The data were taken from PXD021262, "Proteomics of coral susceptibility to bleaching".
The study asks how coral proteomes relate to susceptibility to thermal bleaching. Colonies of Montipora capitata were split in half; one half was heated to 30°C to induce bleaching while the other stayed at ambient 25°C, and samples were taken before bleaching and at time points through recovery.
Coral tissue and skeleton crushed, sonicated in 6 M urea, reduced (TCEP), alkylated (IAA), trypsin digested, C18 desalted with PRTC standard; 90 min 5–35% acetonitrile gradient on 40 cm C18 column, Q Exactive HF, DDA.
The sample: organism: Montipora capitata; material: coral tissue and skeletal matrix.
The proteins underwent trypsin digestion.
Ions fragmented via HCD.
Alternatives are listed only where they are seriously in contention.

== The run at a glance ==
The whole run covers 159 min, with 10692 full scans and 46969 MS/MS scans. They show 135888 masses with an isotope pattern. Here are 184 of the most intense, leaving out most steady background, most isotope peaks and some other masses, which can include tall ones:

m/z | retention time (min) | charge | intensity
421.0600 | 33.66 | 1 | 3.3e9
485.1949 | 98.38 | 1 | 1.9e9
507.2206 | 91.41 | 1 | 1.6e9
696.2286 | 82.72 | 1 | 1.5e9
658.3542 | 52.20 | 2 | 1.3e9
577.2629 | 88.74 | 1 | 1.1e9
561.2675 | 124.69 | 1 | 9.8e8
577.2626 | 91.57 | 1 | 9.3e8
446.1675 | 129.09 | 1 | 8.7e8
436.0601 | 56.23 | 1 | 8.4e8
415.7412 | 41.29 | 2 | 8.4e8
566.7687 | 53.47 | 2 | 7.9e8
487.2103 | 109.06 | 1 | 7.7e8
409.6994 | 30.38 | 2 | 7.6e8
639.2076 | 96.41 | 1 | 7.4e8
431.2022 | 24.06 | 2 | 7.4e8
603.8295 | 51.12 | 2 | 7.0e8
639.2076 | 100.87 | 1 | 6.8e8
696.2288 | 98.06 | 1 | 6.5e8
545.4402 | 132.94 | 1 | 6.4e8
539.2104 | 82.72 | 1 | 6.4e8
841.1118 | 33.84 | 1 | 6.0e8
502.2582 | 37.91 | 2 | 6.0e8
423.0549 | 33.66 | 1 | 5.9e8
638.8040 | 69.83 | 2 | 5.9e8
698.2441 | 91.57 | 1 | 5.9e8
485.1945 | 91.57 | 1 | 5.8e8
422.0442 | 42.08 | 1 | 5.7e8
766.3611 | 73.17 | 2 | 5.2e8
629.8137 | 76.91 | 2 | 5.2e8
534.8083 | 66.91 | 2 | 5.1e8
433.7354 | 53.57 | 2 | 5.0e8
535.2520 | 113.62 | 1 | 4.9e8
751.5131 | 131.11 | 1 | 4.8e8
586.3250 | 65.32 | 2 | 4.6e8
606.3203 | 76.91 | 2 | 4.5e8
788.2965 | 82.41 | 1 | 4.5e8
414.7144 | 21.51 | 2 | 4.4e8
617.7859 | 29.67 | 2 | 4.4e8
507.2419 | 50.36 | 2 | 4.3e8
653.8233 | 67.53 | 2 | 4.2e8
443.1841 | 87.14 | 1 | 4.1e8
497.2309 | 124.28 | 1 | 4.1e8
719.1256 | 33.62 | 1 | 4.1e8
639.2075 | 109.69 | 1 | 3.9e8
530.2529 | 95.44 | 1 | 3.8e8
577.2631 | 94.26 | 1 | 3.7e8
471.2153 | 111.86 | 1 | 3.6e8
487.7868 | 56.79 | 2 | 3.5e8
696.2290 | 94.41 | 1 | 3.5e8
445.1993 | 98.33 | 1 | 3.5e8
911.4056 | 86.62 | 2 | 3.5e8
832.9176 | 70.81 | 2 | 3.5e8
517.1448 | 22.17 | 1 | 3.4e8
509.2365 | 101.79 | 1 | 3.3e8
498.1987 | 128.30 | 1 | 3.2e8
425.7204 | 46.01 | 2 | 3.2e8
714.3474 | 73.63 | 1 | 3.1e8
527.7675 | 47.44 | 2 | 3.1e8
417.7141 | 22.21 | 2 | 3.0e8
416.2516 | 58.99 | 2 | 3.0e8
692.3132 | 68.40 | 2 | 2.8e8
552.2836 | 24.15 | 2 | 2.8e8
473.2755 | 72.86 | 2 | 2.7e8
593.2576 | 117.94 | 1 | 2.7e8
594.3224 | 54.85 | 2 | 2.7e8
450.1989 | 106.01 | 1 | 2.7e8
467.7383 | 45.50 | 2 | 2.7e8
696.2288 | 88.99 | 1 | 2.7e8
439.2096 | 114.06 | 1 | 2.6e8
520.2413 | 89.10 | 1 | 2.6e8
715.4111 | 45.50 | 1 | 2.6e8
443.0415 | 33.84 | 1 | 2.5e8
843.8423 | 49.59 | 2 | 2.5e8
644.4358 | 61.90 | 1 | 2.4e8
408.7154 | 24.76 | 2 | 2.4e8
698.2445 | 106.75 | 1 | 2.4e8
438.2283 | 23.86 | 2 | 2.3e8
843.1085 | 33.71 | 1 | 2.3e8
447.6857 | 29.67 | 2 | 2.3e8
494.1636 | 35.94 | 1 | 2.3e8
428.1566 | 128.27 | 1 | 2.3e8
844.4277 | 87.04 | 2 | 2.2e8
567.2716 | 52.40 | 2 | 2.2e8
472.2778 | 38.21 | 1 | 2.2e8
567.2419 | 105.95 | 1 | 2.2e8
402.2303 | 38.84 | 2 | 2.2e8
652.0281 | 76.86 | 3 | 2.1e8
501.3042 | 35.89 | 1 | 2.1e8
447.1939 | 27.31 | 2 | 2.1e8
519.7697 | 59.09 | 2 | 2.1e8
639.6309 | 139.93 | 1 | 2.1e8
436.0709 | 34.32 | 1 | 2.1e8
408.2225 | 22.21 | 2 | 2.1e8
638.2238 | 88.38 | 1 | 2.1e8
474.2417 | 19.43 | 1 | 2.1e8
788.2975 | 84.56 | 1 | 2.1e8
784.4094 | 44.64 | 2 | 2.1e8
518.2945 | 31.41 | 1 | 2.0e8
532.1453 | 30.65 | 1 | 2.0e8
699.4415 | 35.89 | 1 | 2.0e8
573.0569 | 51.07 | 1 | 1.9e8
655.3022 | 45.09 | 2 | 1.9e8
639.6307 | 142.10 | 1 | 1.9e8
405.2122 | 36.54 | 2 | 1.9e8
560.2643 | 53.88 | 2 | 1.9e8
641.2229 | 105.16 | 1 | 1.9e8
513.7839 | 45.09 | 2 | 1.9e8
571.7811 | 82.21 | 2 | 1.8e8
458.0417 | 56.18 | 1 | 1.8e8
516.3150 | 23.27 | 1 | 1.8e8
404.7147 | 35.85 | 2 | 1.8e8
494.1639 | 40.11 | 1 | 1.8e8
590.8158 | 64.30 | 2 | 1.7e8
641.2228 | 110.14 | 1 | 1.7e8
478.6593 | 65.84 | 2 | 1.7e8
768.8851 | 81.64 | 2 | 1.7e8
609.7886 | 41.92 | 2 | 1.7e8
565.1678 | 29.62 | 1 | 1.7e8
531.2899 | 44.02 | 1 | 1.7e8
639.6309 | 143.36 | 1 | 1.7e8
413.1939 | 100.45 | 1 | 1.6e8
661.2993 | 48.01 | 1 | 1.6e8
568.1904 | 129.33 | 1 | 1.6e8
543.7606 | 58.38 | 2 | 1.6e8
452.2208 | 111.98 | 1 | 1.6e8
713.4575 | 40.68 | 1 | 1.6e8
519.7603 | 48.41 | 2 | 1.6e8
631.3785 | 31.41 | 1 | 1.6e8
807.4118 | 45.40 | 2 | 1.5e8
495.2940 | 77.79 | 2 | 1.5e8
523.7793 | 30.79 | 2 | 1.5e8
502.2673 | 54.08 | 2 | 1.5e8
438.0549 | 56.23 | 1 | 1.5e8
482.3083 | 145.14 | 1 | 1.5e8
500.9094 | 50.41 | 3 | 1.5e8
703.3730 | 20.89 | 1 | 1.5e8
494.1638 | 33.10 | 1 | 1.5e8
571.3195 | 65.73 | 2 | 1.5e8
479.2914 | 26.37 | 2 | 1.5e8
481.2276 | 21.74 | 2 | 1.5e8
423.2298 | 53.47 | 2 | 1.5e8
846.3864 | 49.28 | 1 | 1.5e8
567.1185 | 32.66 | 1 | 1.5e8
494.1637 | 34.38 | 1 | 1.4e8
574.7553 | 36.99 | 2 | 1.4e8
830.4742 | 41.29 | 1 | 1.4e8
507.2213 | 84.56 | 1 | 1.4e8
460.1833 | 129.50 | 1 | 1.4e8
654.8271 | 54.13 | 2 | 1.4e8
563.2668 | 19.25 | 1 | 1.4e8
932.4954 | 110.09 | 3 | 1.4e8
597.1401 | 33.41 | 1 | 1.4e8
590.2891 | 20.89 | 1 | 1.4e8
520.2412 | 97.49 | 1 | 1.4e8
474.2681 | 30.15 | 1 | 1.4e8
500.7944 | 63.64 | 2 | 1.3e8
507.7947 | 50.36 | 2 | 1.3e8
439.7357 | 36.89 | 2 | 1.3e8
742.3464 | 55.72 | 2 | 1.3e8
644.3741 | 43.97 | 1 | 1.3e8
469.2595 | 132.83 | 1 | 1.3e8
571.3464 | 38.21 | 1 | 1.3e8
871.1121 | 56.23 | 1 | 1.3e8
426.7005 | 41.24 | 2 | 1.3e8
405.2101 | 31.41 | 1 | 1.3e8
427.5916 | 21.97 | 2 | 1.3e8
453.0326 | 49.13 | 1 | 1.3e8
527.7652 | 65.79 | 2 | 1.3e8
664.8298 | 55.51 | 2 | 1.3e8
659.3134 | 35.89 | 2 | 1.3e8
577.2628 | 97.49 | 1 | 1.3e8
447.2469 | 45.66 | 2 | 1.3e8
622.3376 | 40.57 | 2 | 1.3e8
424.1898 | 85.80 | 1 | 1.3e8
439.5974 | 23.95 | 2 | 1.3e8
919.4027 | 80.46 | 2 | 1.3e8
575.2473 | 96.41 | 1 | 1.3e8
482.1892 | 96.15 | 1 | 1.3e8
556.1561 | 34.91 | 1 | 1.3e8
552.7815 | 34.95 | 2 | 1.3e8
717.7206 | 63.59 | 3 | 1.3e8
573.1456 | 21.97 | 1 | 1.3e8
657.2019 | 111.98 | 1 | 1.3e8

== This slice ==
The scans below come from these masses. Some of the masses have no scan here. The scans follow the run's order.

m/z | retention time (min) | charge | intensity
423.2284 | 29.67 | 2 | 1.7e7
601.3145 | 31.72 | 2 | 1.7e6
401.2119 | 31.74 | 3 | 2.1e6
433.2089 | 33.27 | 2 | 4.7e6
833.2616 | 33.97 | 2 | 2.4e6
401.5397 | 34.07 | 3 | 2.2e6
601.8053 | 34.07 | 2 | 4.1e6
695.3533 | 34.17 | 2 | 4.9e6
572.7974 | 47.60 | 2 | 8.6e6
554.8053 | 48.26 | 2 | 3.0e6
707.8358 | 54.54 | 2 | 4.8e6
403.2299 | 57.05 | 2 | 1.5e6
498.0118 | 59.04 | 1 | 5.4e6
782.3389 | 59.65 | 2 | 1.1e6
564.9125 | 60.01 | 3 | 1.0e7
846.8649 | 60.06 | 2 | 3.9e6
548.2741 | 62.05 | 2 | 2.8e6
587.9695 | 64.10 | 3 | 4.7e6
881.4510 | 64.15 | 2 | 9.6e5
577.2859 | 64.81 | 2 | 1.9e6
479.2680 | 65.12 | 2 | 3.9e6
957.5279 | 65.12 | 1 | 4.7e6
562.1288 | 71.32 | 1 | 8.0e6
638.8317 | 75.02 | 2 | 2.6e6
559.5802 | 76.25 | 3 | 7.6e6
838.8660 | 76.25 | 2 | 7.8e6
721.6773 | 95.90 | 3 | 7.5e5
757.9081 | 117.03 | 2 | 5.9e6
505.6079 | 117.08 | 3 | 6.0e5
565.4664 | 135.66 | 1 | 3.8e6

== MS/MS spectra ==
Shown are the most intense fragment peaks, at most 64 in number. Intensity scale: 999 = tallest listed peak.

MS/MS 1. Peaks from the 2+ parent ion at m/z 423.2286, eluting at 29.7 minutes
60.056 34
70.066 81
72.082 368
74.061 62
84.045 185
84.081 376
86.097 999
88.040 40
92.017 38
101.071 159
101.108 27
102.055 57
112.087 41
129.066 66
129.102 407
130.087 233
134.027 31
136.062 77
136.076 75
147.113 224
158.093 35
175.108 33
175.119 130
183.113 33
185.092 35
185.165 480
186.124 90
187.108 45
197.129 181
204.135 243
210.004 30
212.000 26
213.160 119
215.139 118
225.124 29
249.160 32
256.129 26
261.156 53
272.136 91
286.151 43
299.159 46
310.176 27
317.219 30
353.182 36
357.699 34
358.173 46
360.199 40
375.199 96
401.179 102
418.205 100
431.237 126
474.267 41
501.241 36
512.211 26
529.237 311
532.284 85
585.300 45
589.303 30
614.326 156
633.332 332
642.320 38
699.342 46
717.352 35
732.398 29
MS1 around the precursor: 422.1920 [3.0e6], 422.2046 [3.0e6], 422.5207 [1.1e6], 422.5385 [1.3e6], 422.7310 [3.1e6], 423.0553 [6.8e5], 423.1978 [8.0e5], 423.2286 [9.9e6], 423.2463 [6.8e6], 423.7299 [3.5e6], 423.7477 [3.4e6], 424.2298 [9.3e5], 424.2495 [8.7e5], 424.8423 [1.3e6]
Possible identities: {"RDEQLGK": "65%", "something unlisted": "35%"}
Peak identities: 147.11 (y1 +K), 204.14 (y2 +G), 317.22 (y3 +L), 272.14 (b2 +RD), 401.18 (b3 +E), 529.24 (b4 +Q), 642.32 (b5 +L), 699.34 (b6 +G), 129.10 (y1-H2O), 130.09 (y1-NH3), 186.12 (y2-H2O), 187.11 (y2-NH3), 512.21 (b4-NH3), 501.24 (a4), 614.33 (a5), 84.05 (immonium E-H2O), 84.08 (immonium K-NH3), 86.10 (immonium L/I), 88.04 (immonium D), 101.07 (immonium Q), 101.11 (immonium K), 102.06 (immonium E), 112.09 (immonium R-NH3)

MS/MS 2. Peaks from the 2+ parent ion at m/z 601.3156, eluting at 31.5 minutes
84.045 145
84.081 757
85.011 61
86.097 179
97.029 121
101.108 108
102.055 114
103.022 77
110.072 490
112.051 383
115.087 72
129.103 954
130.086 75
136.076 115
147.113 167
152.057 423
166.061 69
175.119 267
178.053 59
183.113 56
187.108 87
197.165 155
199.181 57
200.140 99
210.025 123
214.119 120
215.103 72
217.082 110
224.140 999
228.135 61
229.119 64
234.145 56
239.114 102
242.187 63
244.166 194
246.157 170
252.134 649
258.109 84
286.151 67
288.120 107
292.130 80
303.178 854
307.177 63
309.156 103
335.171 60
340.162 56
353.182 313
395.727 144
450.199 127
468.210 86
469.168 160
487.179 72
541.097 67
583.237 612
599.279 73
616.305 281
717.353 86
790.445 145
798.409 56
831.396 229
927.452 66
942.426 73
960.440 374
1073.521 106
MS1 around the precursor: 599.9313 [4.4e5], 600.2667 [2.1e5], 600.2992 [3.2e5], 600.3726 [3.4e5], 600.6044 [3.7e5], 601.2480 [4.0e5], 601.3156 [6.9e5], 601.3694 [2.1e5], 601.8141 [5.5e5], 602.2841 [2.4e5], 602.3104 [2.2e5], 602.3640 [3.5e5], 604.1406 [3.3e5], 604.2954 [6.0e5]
Possible identities: {"KIENTPTDQR": "99%"}
Peak identities: 175.12 (y1 +R), 303.18 (y2 +Q), 616.31 (y5 +PTD), 717.35 (y6 +T), 831.40 (y7 +N), 960.44 (y8 +E), 1073.52 (y9 +I), 242.19 (b2 +KI), 286.15 (y2-NH3), 599.28 (y5-NH3), 942.43 (y8-H2O), 101.11 (a1), 84.05 (immonium E-H2O), 84.08 (immonium K-NH3), 86.10 (immonium L/I), 102.06 (immonium E)

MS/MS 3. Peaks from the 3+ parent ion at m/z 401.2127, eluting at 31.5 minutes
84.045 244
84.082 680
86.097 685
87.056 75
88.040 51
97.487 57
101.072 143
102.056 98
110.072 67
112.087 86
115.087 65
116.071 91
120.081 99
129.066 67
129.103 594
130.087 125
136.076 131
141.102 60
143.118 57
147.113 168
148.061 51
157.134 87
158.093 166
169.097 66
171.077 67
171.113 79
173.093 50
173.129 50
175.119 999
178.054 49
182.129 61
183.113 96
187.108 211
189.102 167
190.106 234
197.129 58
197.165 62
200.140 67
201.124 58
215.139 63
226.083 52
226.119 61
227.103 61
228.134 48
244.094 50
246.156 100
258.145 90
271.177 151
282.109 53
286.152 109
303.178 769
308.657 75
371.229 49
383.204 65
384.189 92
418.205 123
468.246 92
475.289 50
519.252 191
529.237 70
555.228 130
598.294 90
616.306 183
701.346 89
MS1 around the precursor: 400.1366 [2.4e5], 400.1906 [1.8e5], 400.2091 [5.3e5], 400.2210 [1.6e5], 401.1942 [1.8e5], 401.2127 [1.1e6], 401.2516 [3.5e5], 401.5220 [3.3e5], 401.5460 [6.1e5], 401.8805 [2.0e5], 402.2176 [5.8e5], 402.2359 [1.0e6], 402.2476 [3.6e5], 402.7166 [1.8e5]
Same neutral mass as scan 2, at another charge and at about the same time. Recurring here: scan 2's y1, y2 and y5.
Possible identities: {"KIENTPTDQR": "99%"}
Peak identities: 175.12 (y1 +R), 303.18 (y2 +Q), 418.21 (y3 +D), 519.25 (y4 +T), 616.31 (y5 +P), 308.66 (y5 2+), 371.23 (b3 +KIE), 158.09 (y1-NH3), 286.15 (y2-NH3), 598.29 (y5-H2O), 468.25 (b4-NH3), 84.05 (immonium E-H2O), 84.08 (immonium K-NH3), 86.10 (immonium L/I), 87.06 (immonium N), 88.04 (immonium D), 101.07 (immonium Q), 102.06 (immonium E), 112.09 (immonium R-NH3)

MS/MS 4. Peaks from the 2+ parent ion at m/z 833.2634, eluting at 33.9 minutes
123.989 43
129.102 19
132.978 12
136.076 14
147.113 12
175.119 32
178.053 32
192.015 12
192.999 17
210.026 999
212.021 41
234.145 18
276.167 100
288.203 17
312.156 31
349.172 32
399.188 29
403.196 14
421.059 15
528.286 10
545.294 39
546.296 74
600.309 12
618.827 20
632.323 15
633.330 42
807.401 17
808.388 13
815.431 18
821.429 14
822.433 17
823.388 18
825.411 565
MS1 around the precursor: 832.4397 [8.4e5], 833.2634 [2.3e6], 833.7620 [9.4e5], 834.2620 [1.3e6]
Possible identities: no confident match

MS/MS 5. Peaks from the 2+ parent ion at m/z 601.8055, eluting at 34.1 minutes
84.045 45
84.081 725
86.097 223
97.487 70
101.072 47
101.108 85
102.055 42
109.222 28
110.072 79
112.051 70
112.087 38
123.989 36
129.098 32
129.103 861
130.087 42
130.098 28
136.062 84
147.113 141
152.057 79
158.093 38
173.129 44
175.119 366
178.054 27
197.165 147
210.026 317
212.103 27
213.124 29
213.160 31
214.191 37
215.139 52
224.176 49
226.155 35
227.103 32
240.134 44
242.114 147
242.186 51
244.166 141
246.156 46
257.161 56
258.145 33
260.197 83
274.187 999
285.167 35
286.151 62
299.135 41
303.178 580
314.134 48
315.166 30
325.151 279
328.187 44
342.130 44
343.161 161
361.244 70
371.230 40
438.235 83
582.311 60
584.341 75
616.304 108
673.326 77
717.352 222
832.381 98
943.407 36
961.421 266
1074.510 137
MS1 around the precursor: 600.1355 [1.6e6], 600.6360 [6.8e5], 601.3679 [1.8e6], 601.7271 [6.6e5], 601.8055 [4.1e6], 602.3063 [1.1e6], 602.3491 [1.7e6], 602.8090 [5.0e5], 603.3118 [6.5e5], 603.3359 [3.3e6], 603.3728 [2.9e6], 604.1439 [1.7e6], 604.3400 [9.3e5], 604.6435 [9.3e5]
Relative to scan 2, this peptide measures about 0.98 Da heavier. Shared peaks include that scan's b2, y1, y2, y5 and y6. Moved by the same mass: scan 2's y7 to 832.38, y8 to 961.42, y9 to 1074.51.
Possible identities: {"KIEN(deam)TPTDQR": "99%"}
Peak identities: 175.12 (y1 +R), 303.18 (y2 +Q), 616.30 (y5 +PTD), 717.35 (y6 +T), 832.38 (y7 +N(deam)), 961.42 (y8 +E), 1074.51 (y9 +I), 242.19 (b2 +KI), 371.23 (b3 +E), 158.09 (y1-NH3), 285.17 (y2-H2O), 286.15 (y2-NH3), 943.41 (y8-H2O), 224.18 (b2-H2O), 101.11 (a1), 214.19 (a2), 314.13 (internal N(deam)TP), 84.05 (immonium E-H2O), 84.08 (immonium K-NH3), 86.10 (immonium L/I), 101.07 (immonium Q), 102.06 (immonium E), 112.09 (immonium R-NH3)

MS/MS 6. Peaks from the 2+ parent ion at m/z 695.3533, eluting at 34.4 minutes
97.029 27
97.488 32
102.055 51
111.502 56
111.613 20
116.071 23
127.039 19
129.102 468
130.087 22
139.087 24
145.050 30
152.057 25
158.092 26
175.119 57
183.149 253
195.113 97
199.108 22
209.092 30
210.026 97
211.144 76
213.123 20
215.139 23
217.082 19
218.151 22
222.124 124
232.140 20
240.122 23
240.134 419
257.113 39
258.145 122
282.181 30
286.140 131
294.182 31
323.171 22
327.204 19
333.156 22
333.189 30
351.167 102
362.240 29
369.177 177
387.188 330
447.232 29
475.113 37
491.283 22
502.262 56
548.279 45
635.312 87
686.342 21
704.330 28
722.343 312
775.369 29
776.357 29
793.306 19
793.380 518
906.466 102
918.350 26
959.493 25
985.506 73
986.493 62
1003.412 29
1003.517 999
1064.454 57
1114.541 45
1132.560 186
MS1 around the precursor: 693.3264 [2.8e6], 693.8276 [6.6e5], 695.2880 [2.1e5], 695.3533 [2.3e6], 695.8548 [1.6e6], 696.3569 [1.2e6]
Possible identities: {"EKEPIASSTNTGR": "99%"}
Peak identities: 175.12 (y1 +R), 232.14 (y2 +G), 333.19 (y3 +T), 447.23 (y4 +N), 548.28 (y5 +T), 635.31 (y6 +S), 722.34 (y7 +S), 793.38 (y8 +A), 906.47 (y9 +I), 1003.52 (y10 +P), 502.26 (y10 2+), 1132.56 (y11 +E), 258.15 (b2 +EK), 387.19 (b3 +E), 158.09 (y1-NH3), 704.33 (y7-H2O), 775.37 (y8-H2O), 776.36 (y8-NH3), 985.51 (y10-H2O), 986.49 (y10-NH3), 1114.54 (y11-H2O), 240.13 (b2-H2O), 369.18 (b3-H2O), 102.06 (a1), 686.34 (prec-H2O 2+), 183.15 (internal PI-CO), 211.14 (internal PI), 282.18 (internal PIA)

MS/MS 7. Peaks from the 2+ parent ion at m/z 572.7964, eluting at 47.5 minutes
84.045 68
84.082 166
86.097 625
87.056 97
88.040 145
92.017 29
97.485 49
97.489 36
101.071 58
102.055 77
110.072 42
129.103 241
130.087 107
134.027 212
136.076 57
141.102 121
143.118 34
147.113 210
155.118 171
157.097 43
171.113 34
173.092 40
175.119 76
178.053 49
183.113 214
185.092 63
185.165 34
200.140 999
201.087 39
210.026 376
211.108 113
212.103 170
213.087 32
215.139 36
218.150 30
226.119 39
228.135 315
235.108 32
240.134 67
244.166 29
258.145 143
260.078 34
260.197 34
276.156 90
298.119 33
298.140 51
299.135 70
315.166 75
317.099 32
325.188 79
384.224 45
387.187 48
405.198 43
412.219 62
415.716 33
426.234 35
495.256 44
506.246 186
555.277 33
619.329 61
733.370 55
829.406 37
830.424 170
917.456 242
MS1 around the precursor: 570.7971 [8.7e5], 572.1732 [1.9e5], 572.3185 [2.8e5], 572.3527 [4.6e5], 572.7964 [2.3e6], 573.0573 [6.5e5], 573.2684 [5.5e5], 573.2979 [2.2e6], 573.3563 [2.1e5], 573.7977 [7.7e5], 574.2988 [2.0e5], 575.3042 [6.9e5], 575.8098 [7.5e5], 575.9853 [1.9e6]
Possible identities: {"NISPNITEEK": "99%"}
Peak identities: 147.11 (y1 +K), 276.16 (y2 +E), 405.20 (y3 +E), 506.25 (y4 +T), 619.33 (y5 +I), 733.37 (y6 +N), 830.42 (y7 +P), 415.72 (y7 2+), 917.46 (y8 +S), 228.14 (b2 +NI), 315.17 (b3 +S), 412.22 (b4 +P), 129.10 (y1-H2O), 130.09 (y1-NH3), 258.15 (y2-H2O), 387.19 (y3-H2O), 211.11 (b2-NH3), 298.14 (b3-NH3), 87.06 (a1), 200.14 (a2), 384.22 (a4), 157.10 (internal SP-CO), 185.09 (internal SP), 212.10 (internal PN), 215.14 (internal IT), 299.14 (internal SPN), 325.19 (internal PNI), 426.23 (internal PNIT), 555.28 (internal PNITE), 84.05 (immonium E-H2O), 84.08 (immonium K-NH3), 86.10 (immonium L/I), 102.06 (immonium E)

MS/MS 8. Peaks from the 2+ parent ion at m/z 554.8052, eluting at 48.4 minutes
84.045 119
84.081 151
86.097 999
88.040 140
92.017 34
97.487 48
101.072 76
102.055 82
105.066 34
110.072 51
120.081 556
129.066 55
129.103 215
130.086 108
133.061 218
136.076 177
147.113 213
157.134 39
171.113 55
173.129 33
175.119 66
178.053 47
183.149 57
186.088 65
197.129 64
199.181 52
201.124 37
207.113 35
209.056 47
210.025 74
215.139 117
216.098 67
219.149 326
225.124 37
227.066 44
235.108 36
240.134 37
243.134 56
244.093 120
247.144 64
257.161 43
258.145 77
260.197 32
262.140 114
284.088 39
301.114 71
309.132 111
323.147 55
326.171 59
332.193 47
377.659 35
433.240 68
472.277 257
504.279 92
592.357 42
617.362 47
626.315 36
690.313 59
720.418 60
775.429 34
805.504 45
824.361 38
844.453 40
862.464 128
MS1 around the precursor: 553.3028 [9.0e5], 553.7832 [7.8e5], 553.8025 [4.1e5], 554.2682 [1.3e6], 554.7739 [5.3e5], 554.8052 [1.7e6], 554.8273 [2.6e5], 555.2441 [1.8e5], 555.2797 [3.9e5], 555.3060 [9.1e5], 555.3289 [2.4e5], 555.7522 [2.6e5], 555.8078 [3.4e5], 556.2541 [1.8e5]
Possible identities: {"VFSGTIATGQK": "99%"}
Peak identities: 147.11 (y1 +K), 332.19 (y3 +GQ), 433.24 (y4 +T), 504.28 (y5 +A), 617.36 (y6 +I), 775.43 (y8 +GT), 862.46 (y9 +S), 247.14 (b2 +VF), 129.10 (y1-H2O), 130.09 (y1-NH3), 257.16 (y2-H2O), 258.15 (y2-NH3), 844.45 (y9-H2O), 219.15 (a2), 186.09 (internal GQ), 197.13 (internal TI-H2O), 207.11 (internal FS-CO), 215.14 (internal TI), 235.11 (internal FS), 84.05 (immonium Q-NH3), 84.08 (immonium K-NH3), 86.10 (immonium L/I), 101.07 (immonium Q), 120.08 (immonium F)

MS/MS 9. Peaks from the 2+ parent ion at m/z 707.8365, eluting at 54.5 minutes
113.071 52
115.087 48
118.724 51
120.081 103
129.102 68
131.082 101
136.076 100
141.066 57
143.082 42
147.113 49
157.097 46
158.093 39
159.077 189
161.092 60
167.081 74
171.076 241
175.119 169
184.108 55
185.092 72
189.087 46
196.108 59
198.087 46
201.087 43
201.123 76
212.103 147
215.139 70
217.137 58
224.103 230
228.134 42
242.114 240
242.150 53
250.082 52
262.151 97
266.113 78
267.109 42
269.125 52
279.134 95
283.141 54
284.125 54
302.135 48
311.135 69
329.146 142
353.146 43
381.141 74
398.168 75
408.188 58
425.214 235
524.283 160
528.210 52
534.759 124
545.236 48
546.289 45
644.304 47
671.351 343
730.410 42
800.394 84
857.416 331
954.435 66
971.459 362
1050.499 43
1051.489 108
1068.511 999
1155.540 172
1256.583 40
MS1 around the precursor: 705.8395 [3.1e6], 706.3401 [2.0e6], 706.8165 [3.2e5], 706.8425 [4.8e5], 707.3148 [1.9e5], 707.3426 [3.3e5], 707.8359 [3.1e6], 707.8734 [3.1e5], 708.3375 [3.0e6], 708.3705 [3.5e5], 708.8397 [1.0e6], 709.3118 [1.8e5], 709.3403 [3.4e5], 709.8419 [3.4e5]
Possible identities: {"GTTSPNGEFVYSR": "99%"}
Peak identities: 175.12 (y1 +R), 262.15 (y2 +S), 425.21 (y3 +Y), 524.28 (y4 +V), 671.35 (y5 +F), 800.39 (y6 +E), 857.42 (y7 +G), 971.46 (y8 +N), 1068.51 (y9 +P), 534.76 (y9 2+), 1155.54 (y10 +S), 1256.58 (y11 +T), 159.08 (b2 +GT), 158.09 (y1-NH3), 408.19 (y3-NH3), 954.44 (y8-NH3), 1050.50 (y9-H2O), 1051.49 (y9-NH3), 141.07 (b2-H2O), 242.11 (b3-H2O), 329.15 (b4-H2O), 131.08 (a2), 157.10 (internal SP-CO), 161.09 (internal TS-CO), 167.08 (internal SP-H2O), 171.08 (internal TS-H2O), 184.11 (internal PN-CO), 185.09 (internal SP), 189.09 (internal TS), 212.10 (internal PN), 269.13 (internal PNG), 398.17 (internal PNGE), 545.24 (internal PNGEF), 644.30 (internal PNGEFV), 120.08 (immonium F), 136.08 (immonium Y)

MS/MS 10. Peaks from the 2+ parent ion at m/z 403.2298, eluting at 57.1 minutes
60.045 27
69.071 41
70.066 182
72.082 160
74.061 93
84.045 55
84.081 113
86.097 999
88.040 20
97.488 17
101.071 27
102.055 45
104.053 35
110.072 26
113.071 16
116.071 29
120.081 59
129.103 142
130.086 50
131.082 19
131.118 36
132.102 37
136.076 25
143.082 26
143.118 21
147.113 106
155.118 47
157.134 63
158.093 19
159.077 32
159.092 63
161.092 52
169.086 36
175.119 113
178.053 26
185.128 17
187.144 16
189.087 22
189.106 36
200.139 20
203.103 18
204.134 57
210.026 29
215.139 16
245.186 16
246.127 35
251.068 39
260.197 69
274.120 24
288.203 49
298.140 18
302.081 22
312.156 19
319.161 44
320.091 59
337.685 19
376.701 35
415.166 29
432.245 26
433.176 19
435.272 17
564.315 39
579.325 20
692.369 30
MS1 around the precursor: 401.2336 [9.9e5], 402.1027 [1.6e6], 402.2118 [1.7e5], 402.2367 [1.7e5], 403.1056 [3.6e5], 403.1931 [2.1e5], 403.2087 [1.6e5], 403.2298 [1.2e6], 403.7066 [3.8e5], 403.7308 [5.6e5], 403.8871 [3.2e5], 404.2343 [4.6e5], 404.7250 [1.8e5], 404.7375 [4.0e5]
Possible identities: {"ICDTILK": "60%", "something unlisted": "40%"}
Peak identities: 147.11 (y1 +K), 260.20 (y2 +L), 692.37 (y6), 433.18 (b4), 129.10 (y1-H2O), 130.09 (y1-NH3), 337.69 (y6-H2O 2+), 415.17 (b4-H2O), 189.11 (a2), 302.08 (internal CDT-H2O), 320.09 (internal CDT), 74.06 (immonium T), 84.08 (immonium K-NH3), 86.10 (immonium L/I), 88.04 (immonium D)

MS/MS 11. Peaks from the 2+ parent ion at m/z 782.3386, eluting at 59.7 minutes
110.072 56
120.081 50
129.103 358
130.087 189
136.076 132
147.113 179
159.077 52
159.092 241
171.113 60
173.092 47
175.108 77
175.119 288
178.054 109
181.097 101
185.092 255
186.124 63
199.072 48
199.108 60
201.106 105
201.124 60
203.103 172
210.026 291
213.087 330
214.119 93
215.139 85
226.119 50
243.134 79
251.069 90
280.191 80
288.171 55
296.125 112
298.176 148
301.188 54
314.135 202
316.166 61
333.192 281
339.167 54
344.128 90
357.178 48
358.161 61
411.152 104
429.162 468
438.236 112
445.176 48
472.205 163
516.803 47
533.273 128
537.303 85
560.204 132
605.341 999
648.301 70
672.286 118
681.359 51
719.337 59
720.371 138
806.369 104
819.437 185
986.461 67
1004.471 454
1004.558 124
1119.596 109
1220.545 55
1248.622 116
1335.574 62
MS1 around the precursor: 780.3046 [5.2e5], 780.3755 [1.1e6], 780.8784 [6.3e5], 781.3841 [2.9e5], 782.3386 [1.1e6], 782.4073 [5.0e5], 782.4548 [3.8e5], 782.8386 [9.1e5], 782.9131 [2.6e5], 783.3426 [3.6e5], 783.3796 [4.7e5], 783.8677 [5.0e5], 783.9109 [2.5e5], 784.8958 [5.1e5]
Possible identities: {"MPDTDPTSADAEWK": "99%"}
Peak identities: 147.11 (y1 +K), 333.19 (y2 +W), 533.27 (y4 +AE), 648.30 (y5 +D), 719.34 (y6 +A), 806.37 (y7 +S), 1004.47 (y9 +PT), 1220.55 (y11 +TD), 1335.57 (y12 +D), 344.13 (b3 +MPD), 445.18 (b4 +T), 560.20 (b5 +D), 129.10 (y1-H2O), 130.09 (y1-NH3), 316.17 (y2-NH3), 986.46 (y9-H2O), 201.11 (a2), 296.13 (internal PDT-H2O), 314.14 (internal PDT), 357.18 (internal PTSA), 429.16 (internal PDTD), 472.21 (internal PTSAD), 159.09 (immonium W)

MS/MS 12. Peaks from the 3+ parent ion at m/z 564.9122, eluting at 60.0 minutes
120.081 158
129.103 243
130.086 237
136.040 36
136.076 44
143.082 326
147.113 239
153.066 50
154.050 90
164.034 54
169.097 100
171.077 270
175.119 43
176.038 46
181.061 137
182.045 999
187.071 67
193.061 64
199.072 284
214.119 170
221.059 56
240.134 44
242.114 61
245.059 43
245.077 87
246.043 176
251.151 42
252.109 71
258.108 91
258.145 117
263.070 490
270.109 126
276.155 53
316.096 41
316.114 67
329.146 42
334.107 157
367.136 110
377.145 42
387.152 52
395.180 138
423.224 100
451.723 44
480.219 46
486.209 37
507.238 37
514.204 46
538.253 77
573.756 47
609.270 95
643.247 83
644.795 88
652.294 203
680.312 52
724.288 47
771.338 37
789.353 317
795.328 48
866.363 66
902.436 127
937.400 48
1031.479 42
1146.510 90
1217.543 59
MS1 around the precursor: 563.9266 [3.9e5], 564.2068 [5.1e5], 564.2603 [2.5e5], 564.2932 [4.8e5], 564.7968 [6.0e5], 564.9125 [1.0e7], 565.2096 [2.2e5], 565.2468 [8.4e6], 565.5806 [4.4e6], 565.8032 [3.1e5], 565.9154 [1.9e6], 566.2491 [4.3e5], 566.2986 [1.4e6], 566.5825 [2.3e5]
Possible identities: {"DM(ox)AAAADELHNDFEK": "99%"}
Peak identities: 147.11 (y1 +K), 276.16 (y2 +E), 423.22 (y3 +F), 538.25 (y4 +D), 652.29 (y5 +N), 789.35 (y6 +H), 395.18 (y6 2+), 902.44 (y7 +L), 451.72 (y7 2+), 1031.48 (y8 +E), 1146.51 (y9 +D), 573.76 (y9 2+), 1217.54 (y10 +A), 609.27 (y10 2+), 644.80 (y11 2+ +A), 680.31 (y12 2+ +A), 263.07 (b2 +DM(ox)), 334.11 (b3 +A), 129.10 (y1-H2O), 130.09 (y1-NH3), 258.15 (y2-H2O), 771.34 (y6-H2O), 507.24 (y8-H2O 2+), 199.07 (b2-CH4SO), 245.06 (b2-H2O), 270.11 (b3-CH4SO), 316.10 (b3-H2O), 143.08 (internal AA), 187.07 (internal AD), 214.12 (internal AAA), 245.08 (internal DE), 251.15 (internal LH), 252.11 (internal HN), 258.11 (internal AAD), 316.11 (internal ADE), 329.15 (internal AAAD), 367.14 (internal HND), 377.15 (internal NDF), 387.15 (internal AADE), 480.22 (internal LHND), 514.20 (internal HNDF), 120.08 (immonium F)

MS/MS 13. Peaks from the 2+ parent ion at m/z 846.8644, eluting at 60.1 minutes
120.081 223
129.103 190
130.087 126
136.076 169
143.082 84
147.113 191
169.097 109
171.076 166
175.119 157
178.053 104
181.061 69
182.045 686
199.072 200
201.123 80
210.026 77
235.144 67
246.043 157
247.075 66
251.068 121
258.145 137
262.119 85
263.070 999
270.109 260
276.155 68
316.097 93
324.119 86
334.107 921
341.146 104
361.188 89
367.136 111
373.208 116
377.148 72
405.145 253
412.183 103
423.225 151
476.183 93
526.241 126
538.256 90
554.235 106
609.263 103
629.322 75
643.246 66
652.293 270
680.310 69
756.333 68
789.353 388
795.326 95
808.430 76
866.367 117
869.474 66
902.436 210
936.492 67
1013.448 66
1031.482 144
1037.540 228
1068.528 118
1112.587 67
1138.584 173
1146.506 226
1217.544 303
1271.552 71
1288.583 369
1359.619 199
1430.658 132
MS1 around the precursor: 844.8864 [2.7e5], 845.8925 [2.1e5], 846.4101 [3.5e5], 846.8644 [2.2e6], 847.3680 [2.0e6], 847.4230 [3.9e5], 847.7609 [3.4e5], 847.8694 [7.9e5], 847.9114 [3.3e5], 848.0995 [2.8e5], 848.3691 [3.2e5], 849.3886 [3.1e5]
Same neutral mass as scan 12, at another charge and at about the same time. Shared peaks include scan 12's y4, y5, y6, y7, y8, y9, y10 and y12 2+.
Possible identities: {"DM(ox)AAAADELHNDFEK": "99%"}
Peak identities: 147.11 (y1 +K), 276.16 (y2 +E), 423.23 (y3 +F), 538.26 (y4 +D), 652.29 (y5 +N), 789.35 (y6 +H), 902.44 (y7 +L), 1031.48 (y8 +E), 1146.51 (y9 +D), 1217.54 (y10 +A), 1288.58 (y11 +A), 1359.62 (y12 +A), 680.31 (y12 2+), 1430.66 (y13 +A), 263.07 (b2 +DM(ox)), 334.11 (b3 +A), 405.15 (b4 +A), 476.18 (b5 +A), 129.10 (y1-H2O), 130.09 (y1-NH3), 258.15 (y2-H2O), 1271.55 (y11-NH3), 199.07 (b2-CH4SO), 270.11 (b3-CH4SO), 316.10 (b3-H2O), 341.15 (b4-CH4SO), 412.18 (b5-CH4SO), 377.15 (a4), 143.08 (internal AA), 367.14 (internal HND), 120.08 (immonium F)

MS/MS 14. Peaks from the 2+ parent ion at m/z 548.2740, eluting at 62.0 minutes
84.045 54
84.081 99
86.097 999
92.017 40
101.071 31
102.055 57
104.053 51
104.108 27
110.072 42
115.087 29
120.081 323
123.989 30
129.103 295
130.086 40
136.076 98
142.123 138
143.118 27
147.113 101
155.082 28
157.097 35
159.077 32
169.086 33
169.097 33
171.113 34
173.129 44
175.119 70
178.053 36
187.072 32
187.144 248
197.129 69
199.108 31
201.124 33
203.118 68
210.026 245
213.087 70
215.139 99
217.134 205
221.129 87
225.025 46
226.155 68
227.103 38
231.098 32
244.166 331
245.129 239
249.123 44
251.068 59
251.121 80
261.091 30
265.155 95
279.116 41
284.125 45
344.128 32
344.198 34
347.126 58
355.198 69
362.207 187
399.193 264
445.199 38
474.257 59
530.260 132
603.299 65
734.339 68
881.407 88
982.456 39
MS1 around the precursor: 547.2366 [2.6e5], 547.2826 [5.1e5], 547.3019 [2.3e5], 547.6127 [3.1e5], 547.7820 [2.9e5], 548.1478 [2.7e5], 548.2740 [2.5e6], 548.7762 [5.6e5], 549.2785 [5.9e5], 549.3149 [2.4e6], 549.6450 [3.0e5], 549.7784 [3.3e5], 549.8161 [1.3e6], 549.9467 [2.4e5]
Possible identities: {"ITFMETQ(deam)PK": "95%"}
Peak identities: 147.11 (y1 +K), 244.17 (y2 +P), 474.26 (y4 +TQ(deam)), 603.30 (y5 +E), 734.34 (y6 +M), 881.41 (y7 +F), 982.46 (y8 +T), 215.14 (b2 +IT), 362.21 (b3 +F), 129.10 (y1-H2O), 130.09 (y1-NH3), 226.16 (y2-H2O), 355.20 (y3-H2O), 197.13 (b2-H2O), 344.20 (b3-H2O), 187.14 (a2), 199.11 (internal Q(deam)P-CO), 213.09 (internal ET-H2O), 221.13 (internal TF-CO), 227.10 (internal Q(deam)P), 231.10 (internal ET), 249.12 (internal TF), 251.12 (internal FM-CO), 261.09 (internal ME), 279.12 (internal FM), 84.05 (immonium E-H2O), 84.08 (immonium K-NH3), 86.10 (immonium L/I), 102.06 (immonium E), 104.05 (immonium M), 120.08 (immonium F)

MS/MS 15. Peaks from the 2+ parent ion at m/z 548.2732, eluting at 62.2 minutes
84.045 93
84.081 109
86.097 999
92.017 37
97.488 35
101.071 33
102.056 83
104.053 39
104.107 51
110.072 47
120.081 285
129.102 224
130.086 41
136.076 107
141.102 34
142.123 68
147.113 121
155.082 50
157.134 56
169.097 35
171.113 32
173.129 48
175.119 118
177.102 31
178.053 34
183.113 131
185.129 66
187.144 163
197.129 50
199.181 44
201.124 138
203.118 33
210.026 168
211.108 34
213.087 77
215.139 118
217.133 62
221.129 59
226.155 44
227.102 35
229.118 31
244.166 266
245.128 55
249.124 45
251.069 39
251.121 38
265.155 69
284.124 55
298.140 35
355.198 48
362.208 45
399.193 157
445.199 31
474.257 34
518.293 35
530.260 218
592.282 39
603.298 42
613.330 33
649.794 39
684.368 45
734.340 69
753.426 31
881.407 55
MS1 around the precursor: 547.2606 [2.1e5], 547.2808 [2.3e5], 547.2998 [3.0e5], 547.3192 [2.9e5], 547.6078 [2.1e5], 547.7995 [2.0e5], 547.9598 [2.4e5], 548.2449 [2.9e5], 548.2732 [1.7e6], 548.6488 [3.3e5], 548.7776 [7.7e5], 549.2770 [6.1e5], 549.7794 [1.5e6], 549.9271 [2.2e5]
Same precursor as scan 14 and at about the same time. Shared peaks include scan 14's b2, b3, y1, y2, y4, y5, y6 and y7.
Possible identities: {"ITFMETQ(deam)PK": "95%"}
Peak identities: 147.11 (y1 +K), 244.17 (y2 +P), 474.26 (y4 +TQ(deam)), 603.30 (y5 +E), 734.34 (y6 +M), 881.41 (y7 +F), 215.14 (b2 +IT), 362.21 (b3 +F), 129.10 (y1-H2O), 130.09 (y1-NH3), 226.16 (y2-H2O), 355.20 (y3-H2O), 229.12 (y4-NH3 2+), 197.13 (b2-H2O), 187.14 (a2), 221.13 (internal TF-CO), 227.10 (internal Q(deam)P), 249.12 (internal TF), 84.05 (immonium E-H2O), 84.08 (immonium K-NH3), 86.10 (immonium L/I), 102.06 (immonium E), 104.05 (immonium M), 120.08 (immonium F)

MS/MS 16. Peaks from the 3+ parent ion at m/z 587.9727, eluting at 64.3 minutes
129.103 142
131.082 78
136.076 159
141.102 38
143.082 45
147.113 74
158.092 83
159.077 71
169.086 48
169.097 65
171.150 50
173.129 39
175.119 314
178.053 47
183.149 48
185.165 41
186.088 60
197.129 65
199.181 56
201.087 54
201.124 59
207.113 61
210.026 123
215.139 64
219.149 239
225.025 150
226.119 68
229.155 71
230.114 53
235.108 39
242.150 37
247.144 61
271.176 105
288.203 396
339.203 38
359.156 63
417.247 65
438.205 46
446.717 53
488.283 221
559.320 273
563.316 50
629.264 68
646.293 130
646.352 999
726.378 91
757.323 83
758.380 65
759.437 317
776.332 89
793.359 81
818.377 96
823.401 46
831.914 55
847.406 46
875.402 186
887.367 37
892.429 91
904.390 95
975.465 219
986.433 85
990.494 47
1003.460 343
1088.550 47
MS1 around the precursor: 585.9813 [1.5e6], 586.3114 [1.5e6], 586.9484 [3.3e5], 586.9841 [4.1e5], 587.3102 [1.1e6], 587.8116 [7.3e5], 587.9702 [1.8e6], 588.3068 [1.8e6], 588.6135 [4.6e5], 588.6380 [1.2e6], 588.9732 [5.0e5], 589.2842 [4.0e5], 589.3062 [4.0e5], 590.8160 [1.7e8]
Possible identities: {"VFDREGNGQISAAELR": "90%"}
Peak identities: 175.12 (y1 +R), 288.20 (y2 +L), 417.25 (y3 +E), 488.28 (y4 +A), 559.32 (y5 +A), 646.35 (y6 +S), 759.44 (y7 +I), 758.38 (y14 2+), 831.91 (y15 2+ +F), 247.14 (b2 +VF), 818.38 (b7), 875.40 (b8 +G), 438.21 (b8 2+), 1003.46 (b9 +Q), 158.09 (y1-NH3), 271.18 (y2-NH3), 823.40 (y15-NH3 2+), 986.43 (b9-NH3), 219.15 (a2), 847.41 (a8), 975.47 (a9), 131.08 (internal SA-CO), 143.08 (internal AA), 159.08 (internal SA), 173.13 (internal IS-CO), 186.09 (internal GQ), 201.09 (internal AE), 201.12 (internal IS), 230.11 (internal SAA), 242.15 (internal QI), 359.16 (internal SAAE)

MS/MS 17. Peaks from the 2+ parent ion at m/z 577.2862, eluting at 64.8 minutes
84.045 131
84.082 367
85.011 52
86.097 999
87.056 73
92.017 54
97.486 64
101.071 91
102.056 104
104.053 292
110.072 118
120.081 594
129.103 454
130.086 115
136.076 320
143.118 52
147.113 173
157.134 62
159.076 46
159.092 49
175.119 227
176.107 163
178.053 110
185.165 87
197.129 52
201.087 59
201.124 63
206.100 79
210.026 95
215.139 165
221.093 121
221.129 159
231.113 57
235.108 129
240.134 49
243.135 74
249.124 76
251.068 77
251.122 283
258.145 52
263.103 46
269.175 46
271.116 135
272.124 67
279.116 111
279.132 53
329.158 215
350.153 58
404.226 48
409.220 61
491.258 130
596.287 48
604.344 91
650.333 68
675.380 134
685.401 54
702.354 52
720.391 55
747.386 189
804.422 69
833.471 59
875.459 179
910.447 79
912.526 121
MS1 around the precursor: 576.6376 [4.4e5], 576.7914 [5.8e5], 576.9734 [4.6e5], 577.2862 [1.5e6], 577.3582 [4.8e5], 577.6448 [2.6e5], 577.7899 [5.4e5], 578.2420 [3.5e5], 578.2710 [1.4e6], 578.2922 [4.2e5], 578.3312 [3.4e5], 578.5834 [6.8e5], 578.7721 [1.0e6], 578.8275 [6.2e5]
Possible identities: {"MFAEALSATGR": "99%"}
Peak identities: 175.12 (y1 +R), 404.23 (y4 +ATG), 491.26 (y5 +S), 604.34 (y6 +L), 675.38 (y7 +A), 804.42 (y8 +E), 875.46 (y9 +A), 279.12 (b2 +MF), 350.15 (b3 +A), 251.12 (a2), 272.12 (internal AEA), 84.05 (immonium E-H2O), 86.10 (immonium L/I), 102.06 (immonium E), 104.05 (immonium M), 120.08 (immonium F)

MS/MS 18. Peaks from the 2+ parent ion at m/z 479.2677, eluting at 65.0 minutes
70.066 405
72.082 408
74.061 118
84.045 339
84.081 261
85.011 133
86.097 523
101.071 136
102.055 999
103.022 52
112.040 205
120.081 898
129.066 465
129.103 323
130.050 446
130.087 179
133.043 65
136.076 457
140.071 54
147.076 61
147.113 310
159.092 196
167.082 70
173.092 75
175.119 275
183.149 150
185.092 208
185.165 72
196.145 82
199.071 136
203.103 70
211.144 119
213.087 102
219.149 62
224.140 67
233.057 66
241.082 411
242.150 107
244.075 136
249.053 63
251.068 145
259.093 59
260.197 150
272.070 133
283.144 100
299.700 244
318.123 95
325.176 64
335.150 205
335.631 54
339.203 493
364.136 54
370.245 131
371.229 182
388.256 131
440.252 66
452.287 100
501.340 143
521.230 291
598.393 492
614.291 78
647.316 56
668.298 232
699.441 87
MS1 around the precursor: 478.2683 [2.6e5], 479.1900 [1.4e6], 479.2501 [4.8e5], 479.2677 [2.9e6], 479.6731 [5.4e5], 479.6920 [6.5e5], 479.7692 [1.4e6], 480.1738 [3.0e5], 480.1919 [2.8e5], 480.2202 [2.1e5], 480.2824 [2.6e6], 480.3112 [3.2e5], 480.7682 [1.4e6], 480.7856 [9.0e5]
Possible identities: {"EETPLQLK": "99%"}
Peak identities: 147.11 (y1 +K), 260.20 (y2 +L), 388.26 (y3 +Q), 501.34 (y4 +L), 598.39 (y5 +P), 299.70 (y5 2+), 699.44 (y6 +T), 259.09 (b2 +EE), 129.10 (y1-H2O), 130.09 (y1-NH3), 370.25 (y3-H2O), 371.23 (y3-NH3), 241.08 (b2-H2O), 102.06 (a1), 339.20 (internal PLQ), 440.25 (internal TPLQ), 452.29 (internal PLQL), 70.07 (immonium P), 74.06 (immonium T), 84.05 (immonium E-H2O), 84.08 (immonium K-NH3), 86.10 (immonium L/I), 101.07 (immonium Q)

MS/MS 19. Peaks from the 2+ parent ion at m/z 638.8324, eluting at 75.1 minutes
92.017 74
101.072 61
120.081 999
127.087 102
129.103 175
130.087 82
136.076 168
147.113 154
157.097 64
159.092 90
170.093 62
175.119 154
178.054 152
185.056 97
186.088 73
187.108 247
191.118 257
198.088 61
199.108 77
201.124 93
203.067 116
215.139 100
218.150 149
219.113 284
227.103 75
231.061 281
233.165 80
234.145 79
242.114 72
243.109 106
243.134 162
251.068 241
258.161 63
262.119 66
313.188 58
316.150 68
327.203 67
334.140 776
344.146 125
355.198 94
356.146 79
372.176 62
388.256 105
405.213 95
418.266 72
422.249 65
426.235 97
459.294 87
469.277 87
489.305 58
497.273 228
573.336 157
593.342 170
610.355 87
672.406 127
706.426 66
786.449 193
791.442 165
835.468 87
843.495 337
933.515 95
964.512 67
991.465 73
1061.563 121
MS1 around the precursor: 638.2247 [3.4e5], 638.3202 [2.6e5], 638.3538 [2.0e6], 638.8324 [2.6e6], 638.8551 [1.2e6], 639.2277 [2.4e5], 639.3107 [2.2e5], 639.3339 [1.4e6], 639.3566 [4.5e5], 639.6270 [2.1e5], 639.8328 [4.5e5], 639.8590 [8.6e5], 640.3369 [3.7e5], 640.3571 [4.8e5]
Possible identities: {"DDLFNVNAGIAK": "99%"}
Peak identities: 147.11 (y1 +K), 218.15 (y2 +A), 388.26 (y4 +GI), 459.29 (y5 +A), 573.34 (y6 +N), 672.41 (y7 +V), 786.45 (y8 +N), 933.52 (y9 +F), 231.06 (b2 +DD), 344.15 (b3 +L), 129.10 (y1-H2O), 130.09 (y1-NH3), 201.12 (y2-NH3), 203.07 (a2), 316.15 (a3), 243.11 (internal NAG), 313.19 (internal AGIA), 120.08 (immonium F)

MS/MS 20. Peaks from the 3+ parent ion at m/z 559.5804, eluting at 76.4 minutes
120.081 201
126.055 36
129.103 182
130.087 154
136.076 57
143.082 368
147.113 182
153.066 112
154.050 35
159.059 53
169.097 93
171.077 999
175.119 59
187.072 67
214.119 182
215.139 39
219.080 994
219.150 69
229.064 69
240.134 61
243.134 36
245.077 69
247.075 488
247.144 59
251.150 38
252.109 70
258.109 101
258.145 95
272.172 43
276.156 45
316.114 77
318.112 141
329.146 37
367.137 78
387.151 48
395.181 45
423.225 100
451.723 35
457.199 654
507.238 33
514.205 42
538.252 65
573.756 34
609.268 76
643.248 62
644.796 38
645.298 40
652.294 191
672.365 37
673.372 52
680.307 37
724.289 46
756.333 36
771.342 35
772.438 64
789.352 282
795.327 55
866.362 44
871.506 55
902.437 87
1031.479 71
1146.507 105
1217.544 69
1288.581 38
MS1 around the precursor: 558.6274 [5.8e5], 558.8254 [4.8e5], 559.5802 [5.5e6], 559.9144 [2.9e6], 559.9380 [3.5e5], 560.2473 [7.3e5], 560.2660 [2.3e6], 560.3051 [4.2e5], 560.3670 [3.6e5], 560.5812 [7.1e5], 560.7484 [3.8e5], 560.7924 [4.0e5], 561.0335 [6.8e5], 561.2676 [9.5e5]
Against scan 13, this peptide measures about 15.99 Da lighter. Shared peaks include that scan's y5, y6, y7, y8, y9, y10, y11 and y12 2+. Shifted by that mass: scan 13's b2 to 247.08, b3 to 318.11.
Possible identities: {"DMAAAADELHNDFEK": "99%"}
Peak identities: 147.11 (y1 +K), 276.16 (y2 +E), 423.23 (y3 +F), 538.25 (y4 +D), 652.29 (y5 +N), 789.35 (y6 +H), 395.18 (y6 2+), 902.44 (y7 +L), 451.72 (y7 2+), 1031.48 (y8 +E), 1146.51 (y9 +D), 573.76 (y9 2+), 1217.54 (y10 +A), 1288.58 (y11 +A), 644.80 (y11 2+), 680.31 (y12 2+ +A), 247.08 (b2 +DM), 318.11 (b3 +A), 129.10 (y1-H2O), 130.09 (y1-NH3), 258.15 (y2-H2O), 771.34 (y6-H2O), 507.24 (y8-H2O 2+), 229.06 (b2-H2O), 219.08 (a2), 143.08 (internal AA), 187.07 (internal AD), 214.12 (internal AAA), 215.14 (internal EL-CO), 243.13 (internal EL), 245.08 (internal DE), 251.15 (internal LH), 252.11 (internal HN), 258.11 (internal AAD), 316.11 (internal ADE), 329.15 (internal AAAD), 367.14 (internal HND), 387.15 (internal AADE), 514.21 (internal HNDF), 120.08 (immonium F), 645.30 (y11 2+ isotope)

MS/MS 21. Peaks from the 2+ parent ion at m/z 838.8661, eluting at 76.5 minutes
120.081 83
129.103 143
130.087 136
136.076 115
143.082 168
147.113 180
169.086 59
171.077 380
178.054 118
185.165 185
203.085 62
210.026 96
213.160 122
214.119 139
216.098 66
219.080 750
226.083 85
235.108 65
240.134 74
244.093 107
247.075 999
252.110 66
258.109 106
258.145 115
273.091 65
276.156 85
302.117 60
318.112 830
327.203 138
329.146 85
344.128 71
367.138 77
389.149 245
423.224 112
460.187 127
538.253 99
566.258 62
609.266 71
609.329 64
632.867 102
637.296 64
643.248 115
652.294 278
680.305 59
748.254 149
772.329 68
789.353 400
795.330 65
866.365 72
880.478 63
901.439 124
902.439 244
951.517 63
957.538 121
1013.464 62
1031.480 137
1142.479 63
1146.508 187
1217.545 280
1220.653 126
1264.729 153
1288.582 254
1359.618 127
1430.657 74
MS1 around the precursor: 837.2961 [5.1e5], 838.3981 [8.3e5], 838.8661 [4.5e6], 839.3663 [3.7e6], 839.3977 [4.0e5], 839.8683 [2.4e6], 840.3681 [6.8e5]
The same neutral mass as scan 20, in a different charge state and at about the same time. The peaks in common include that scan's y4, y5, y6, y7, y8, y9, y10 and y11.
Possible identities: {"DMAAAADELHNDFEK": "99%"}
Peak identities: 147.11 (y1 +K), 276.16 (y2 +E), 423.22 (y3 +F), 538.25 (y4 +D), 652.29 (y5 +N), 789.35 (y6 +H), 902.44 (y7 +L), 1031.48 (y8 +E), 1146.51 (y9 +D), 1217.55 (y10 +A), 1288.58 (y11 +A), 1359.62 (y12 +A), 1430.66 (y13 +A), 247.08 (b2 +DM), 318.11 (b3 +A), 389.15 (b4 +A), 460.19 (b5 +A), 129.10 (y1-H2O), 130.09 (y1-NH3), 258.15 (y2-H2O), 772.33 (y6-NH3), 1013.46 (y8-H2O), 219.08 (a2), 143.08 (internal AA), 203.09 (internal MA), 214.12 (internal AAA), 252.11 (internal HN), 258.11 (internal AAD), 329.15 (internal AAAD), 367.14 (internal HND), 120.08 (immonium F)
Likely interfering peptide: IVNEPTAASLAYGLEK [z=2] - 213.16 (b2), 327.20 (b3), 609.33 (y5), 880.48 (y8), 951.52 (y9), 1220.65 (y12)

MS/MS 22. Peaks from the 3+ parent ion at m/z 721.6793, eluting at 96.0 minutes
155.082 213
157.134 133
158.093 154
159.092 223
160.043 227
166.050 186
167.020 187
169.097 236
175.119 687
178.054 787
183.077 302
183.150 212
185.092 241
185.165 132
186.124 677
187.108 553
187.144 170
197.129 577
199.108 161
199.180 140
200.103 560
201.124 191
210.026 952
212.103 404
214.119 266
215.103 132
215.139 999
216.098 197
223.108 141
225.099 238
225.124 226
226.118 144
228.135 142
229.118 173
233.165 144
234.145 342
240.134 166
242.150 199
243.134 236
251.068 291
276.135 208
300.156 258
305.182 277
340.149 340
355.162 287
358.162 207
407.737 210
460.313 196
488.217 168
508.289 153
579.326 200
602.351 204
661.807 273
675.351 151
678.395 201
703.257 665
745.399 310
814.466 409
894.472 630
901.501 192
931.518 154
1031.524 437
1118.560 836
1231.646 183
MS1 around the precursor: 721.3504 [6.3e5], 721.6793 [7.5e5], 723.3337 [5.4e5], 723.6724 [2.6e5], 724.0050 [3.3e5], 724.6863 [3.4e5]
Possible identities: {"EIDVDGDGMISHSEVAGYLR": "90%"}
Peak identities: 175.12 (y1 +R), 508.29 (y4 +GYL), 579.33 (y5 +A), 678.40 (y6 +V), 894.47 (y8 +SE), 1031.52 (y9 +H), 1118.56 (y10 +S), 1231.65 (y11 +I), 243.13 (b2 +EI), 358.16 (b3 +D), 158.09 (y1-NH3), 225.12 (b2-H2O), 340.15 (b3-H2O), 215.14 (a2), 228.14 (internal VAG), 300.16 (internal EVA)

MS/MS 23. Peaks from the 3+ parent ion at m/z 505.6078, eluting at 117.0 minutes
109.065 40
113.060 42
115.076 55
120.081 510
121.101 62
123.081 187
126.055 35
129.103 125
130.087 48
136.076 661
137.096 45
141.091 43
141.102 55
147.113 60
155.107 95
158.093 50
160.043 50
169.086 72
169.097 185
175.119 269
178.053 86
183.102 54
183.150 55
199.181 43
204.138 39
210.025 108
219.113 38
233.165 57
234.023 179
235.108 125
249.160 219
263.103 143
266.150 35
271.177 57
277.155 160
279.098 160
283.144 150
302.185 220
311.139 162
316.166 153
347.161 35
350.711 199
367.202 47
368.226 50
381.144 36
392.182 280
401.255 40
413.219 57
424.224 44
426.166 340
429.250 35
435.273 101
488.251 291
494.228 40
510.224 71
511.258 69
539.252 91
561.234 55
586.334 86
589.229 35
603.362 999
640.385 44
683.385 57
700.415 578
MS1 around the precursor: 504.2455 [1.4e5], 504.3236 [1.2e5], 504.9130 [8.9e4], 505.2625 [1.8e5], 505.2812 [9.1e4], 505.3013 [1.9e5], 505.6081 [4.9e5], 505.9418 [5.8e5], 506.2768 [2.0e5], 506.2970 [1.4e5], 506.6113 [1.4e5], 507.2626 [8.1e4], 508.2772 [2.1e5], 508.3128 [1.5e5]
Possible identities: {"IYDFYLPPAFLR": "99%"}
Peak identities: 175.12 (y1 +R), 435.27 (y3 +FL), 603.36 (y5 +PA), 302.19 (y5 2+), 700.42 (y6 +P), 350.71 (y6 2+), 277.16 (b2 +IY), 392.18 (b3 +D), 539.25 (b4 +F), 158.09 (y1-NH3), 271.18 (y2-NH3), 586.33 (y5-NH3), 683.39 (y6-NH3), 249.16 (a2), 511.26 (a4), 141.10 (internal PA-CO), 169.10 (internal PA), 219.11 (internal AF), 235.11 (internal DF-CO), 263.10 (internal DF), 266.15 (internal PPA), 279.10 (internal YD), 283.14 (internal FY-CO), 311.14 (internal FY), 316.17 (internal PAF), 413.22 (internal PPAF), 424.22 (internal FYL), 426.17 (internal YDF), 429.25 (internal PAFL), 589.23 (internal YDFY), 120.08 (immonium F), 136.08 (immonium Y)

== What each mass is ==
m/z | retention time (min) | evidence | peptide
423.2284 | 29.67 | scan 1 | RDEQLGK (uncertain)
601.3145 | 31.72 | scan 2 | KIENTPTDQR
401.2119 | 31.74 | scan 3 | KIENTPTDQR
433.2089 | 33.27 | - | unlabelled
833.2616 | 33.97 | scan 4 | unlabelled
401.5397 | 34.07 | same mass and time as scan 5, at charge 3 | KIEN(deam)TPTDQR
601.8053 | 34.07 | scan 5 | KIEN(deam)TPTDQR
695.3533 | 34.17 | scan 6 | EKEPIASSTNTGR
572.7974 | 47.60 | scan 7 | NISPNITEEK
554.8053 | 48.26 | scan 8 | VFSGTIATGQK
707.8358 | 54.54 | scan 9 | GTTSPNGEFVYSR
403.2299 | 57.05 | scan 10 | ICDTILK (uncertain)
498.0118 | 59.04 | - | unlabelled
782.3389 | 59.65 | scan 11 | MPDTDPTSADAEWK
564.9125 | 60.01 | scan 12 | DM(ox)AAAADELHNDFEK
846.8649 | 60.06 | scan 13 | DM(ox)AAAADELHNDFEK
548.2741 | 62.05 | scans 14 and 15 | ITFMETQ(deam)PK
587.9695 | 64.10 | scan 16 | VFDREGNGQISAAELR
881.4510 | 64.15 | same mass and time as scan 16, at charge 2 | VFDREGNGQISAAELR
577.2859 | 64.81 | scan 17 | MFAEALSATGR
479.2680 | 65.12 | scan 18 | EETPLQLK
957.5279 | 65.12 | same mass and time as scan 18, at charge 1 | EETPLQLK
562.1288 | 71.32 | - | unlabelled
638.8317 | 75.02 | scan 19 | DDLFNVNAGIAK
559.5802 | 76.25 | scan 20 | DMAAAADELHNDFEK
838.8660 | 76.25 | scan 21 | DMAAAADELHNDFEK
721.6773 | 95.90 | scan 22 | EIDVDGDGMISHSEVAGYLR
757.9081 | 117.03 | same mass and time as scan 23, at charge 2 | IYDFYLPPAFLR
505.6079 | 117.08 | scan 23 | IYDFYLPPAFLR
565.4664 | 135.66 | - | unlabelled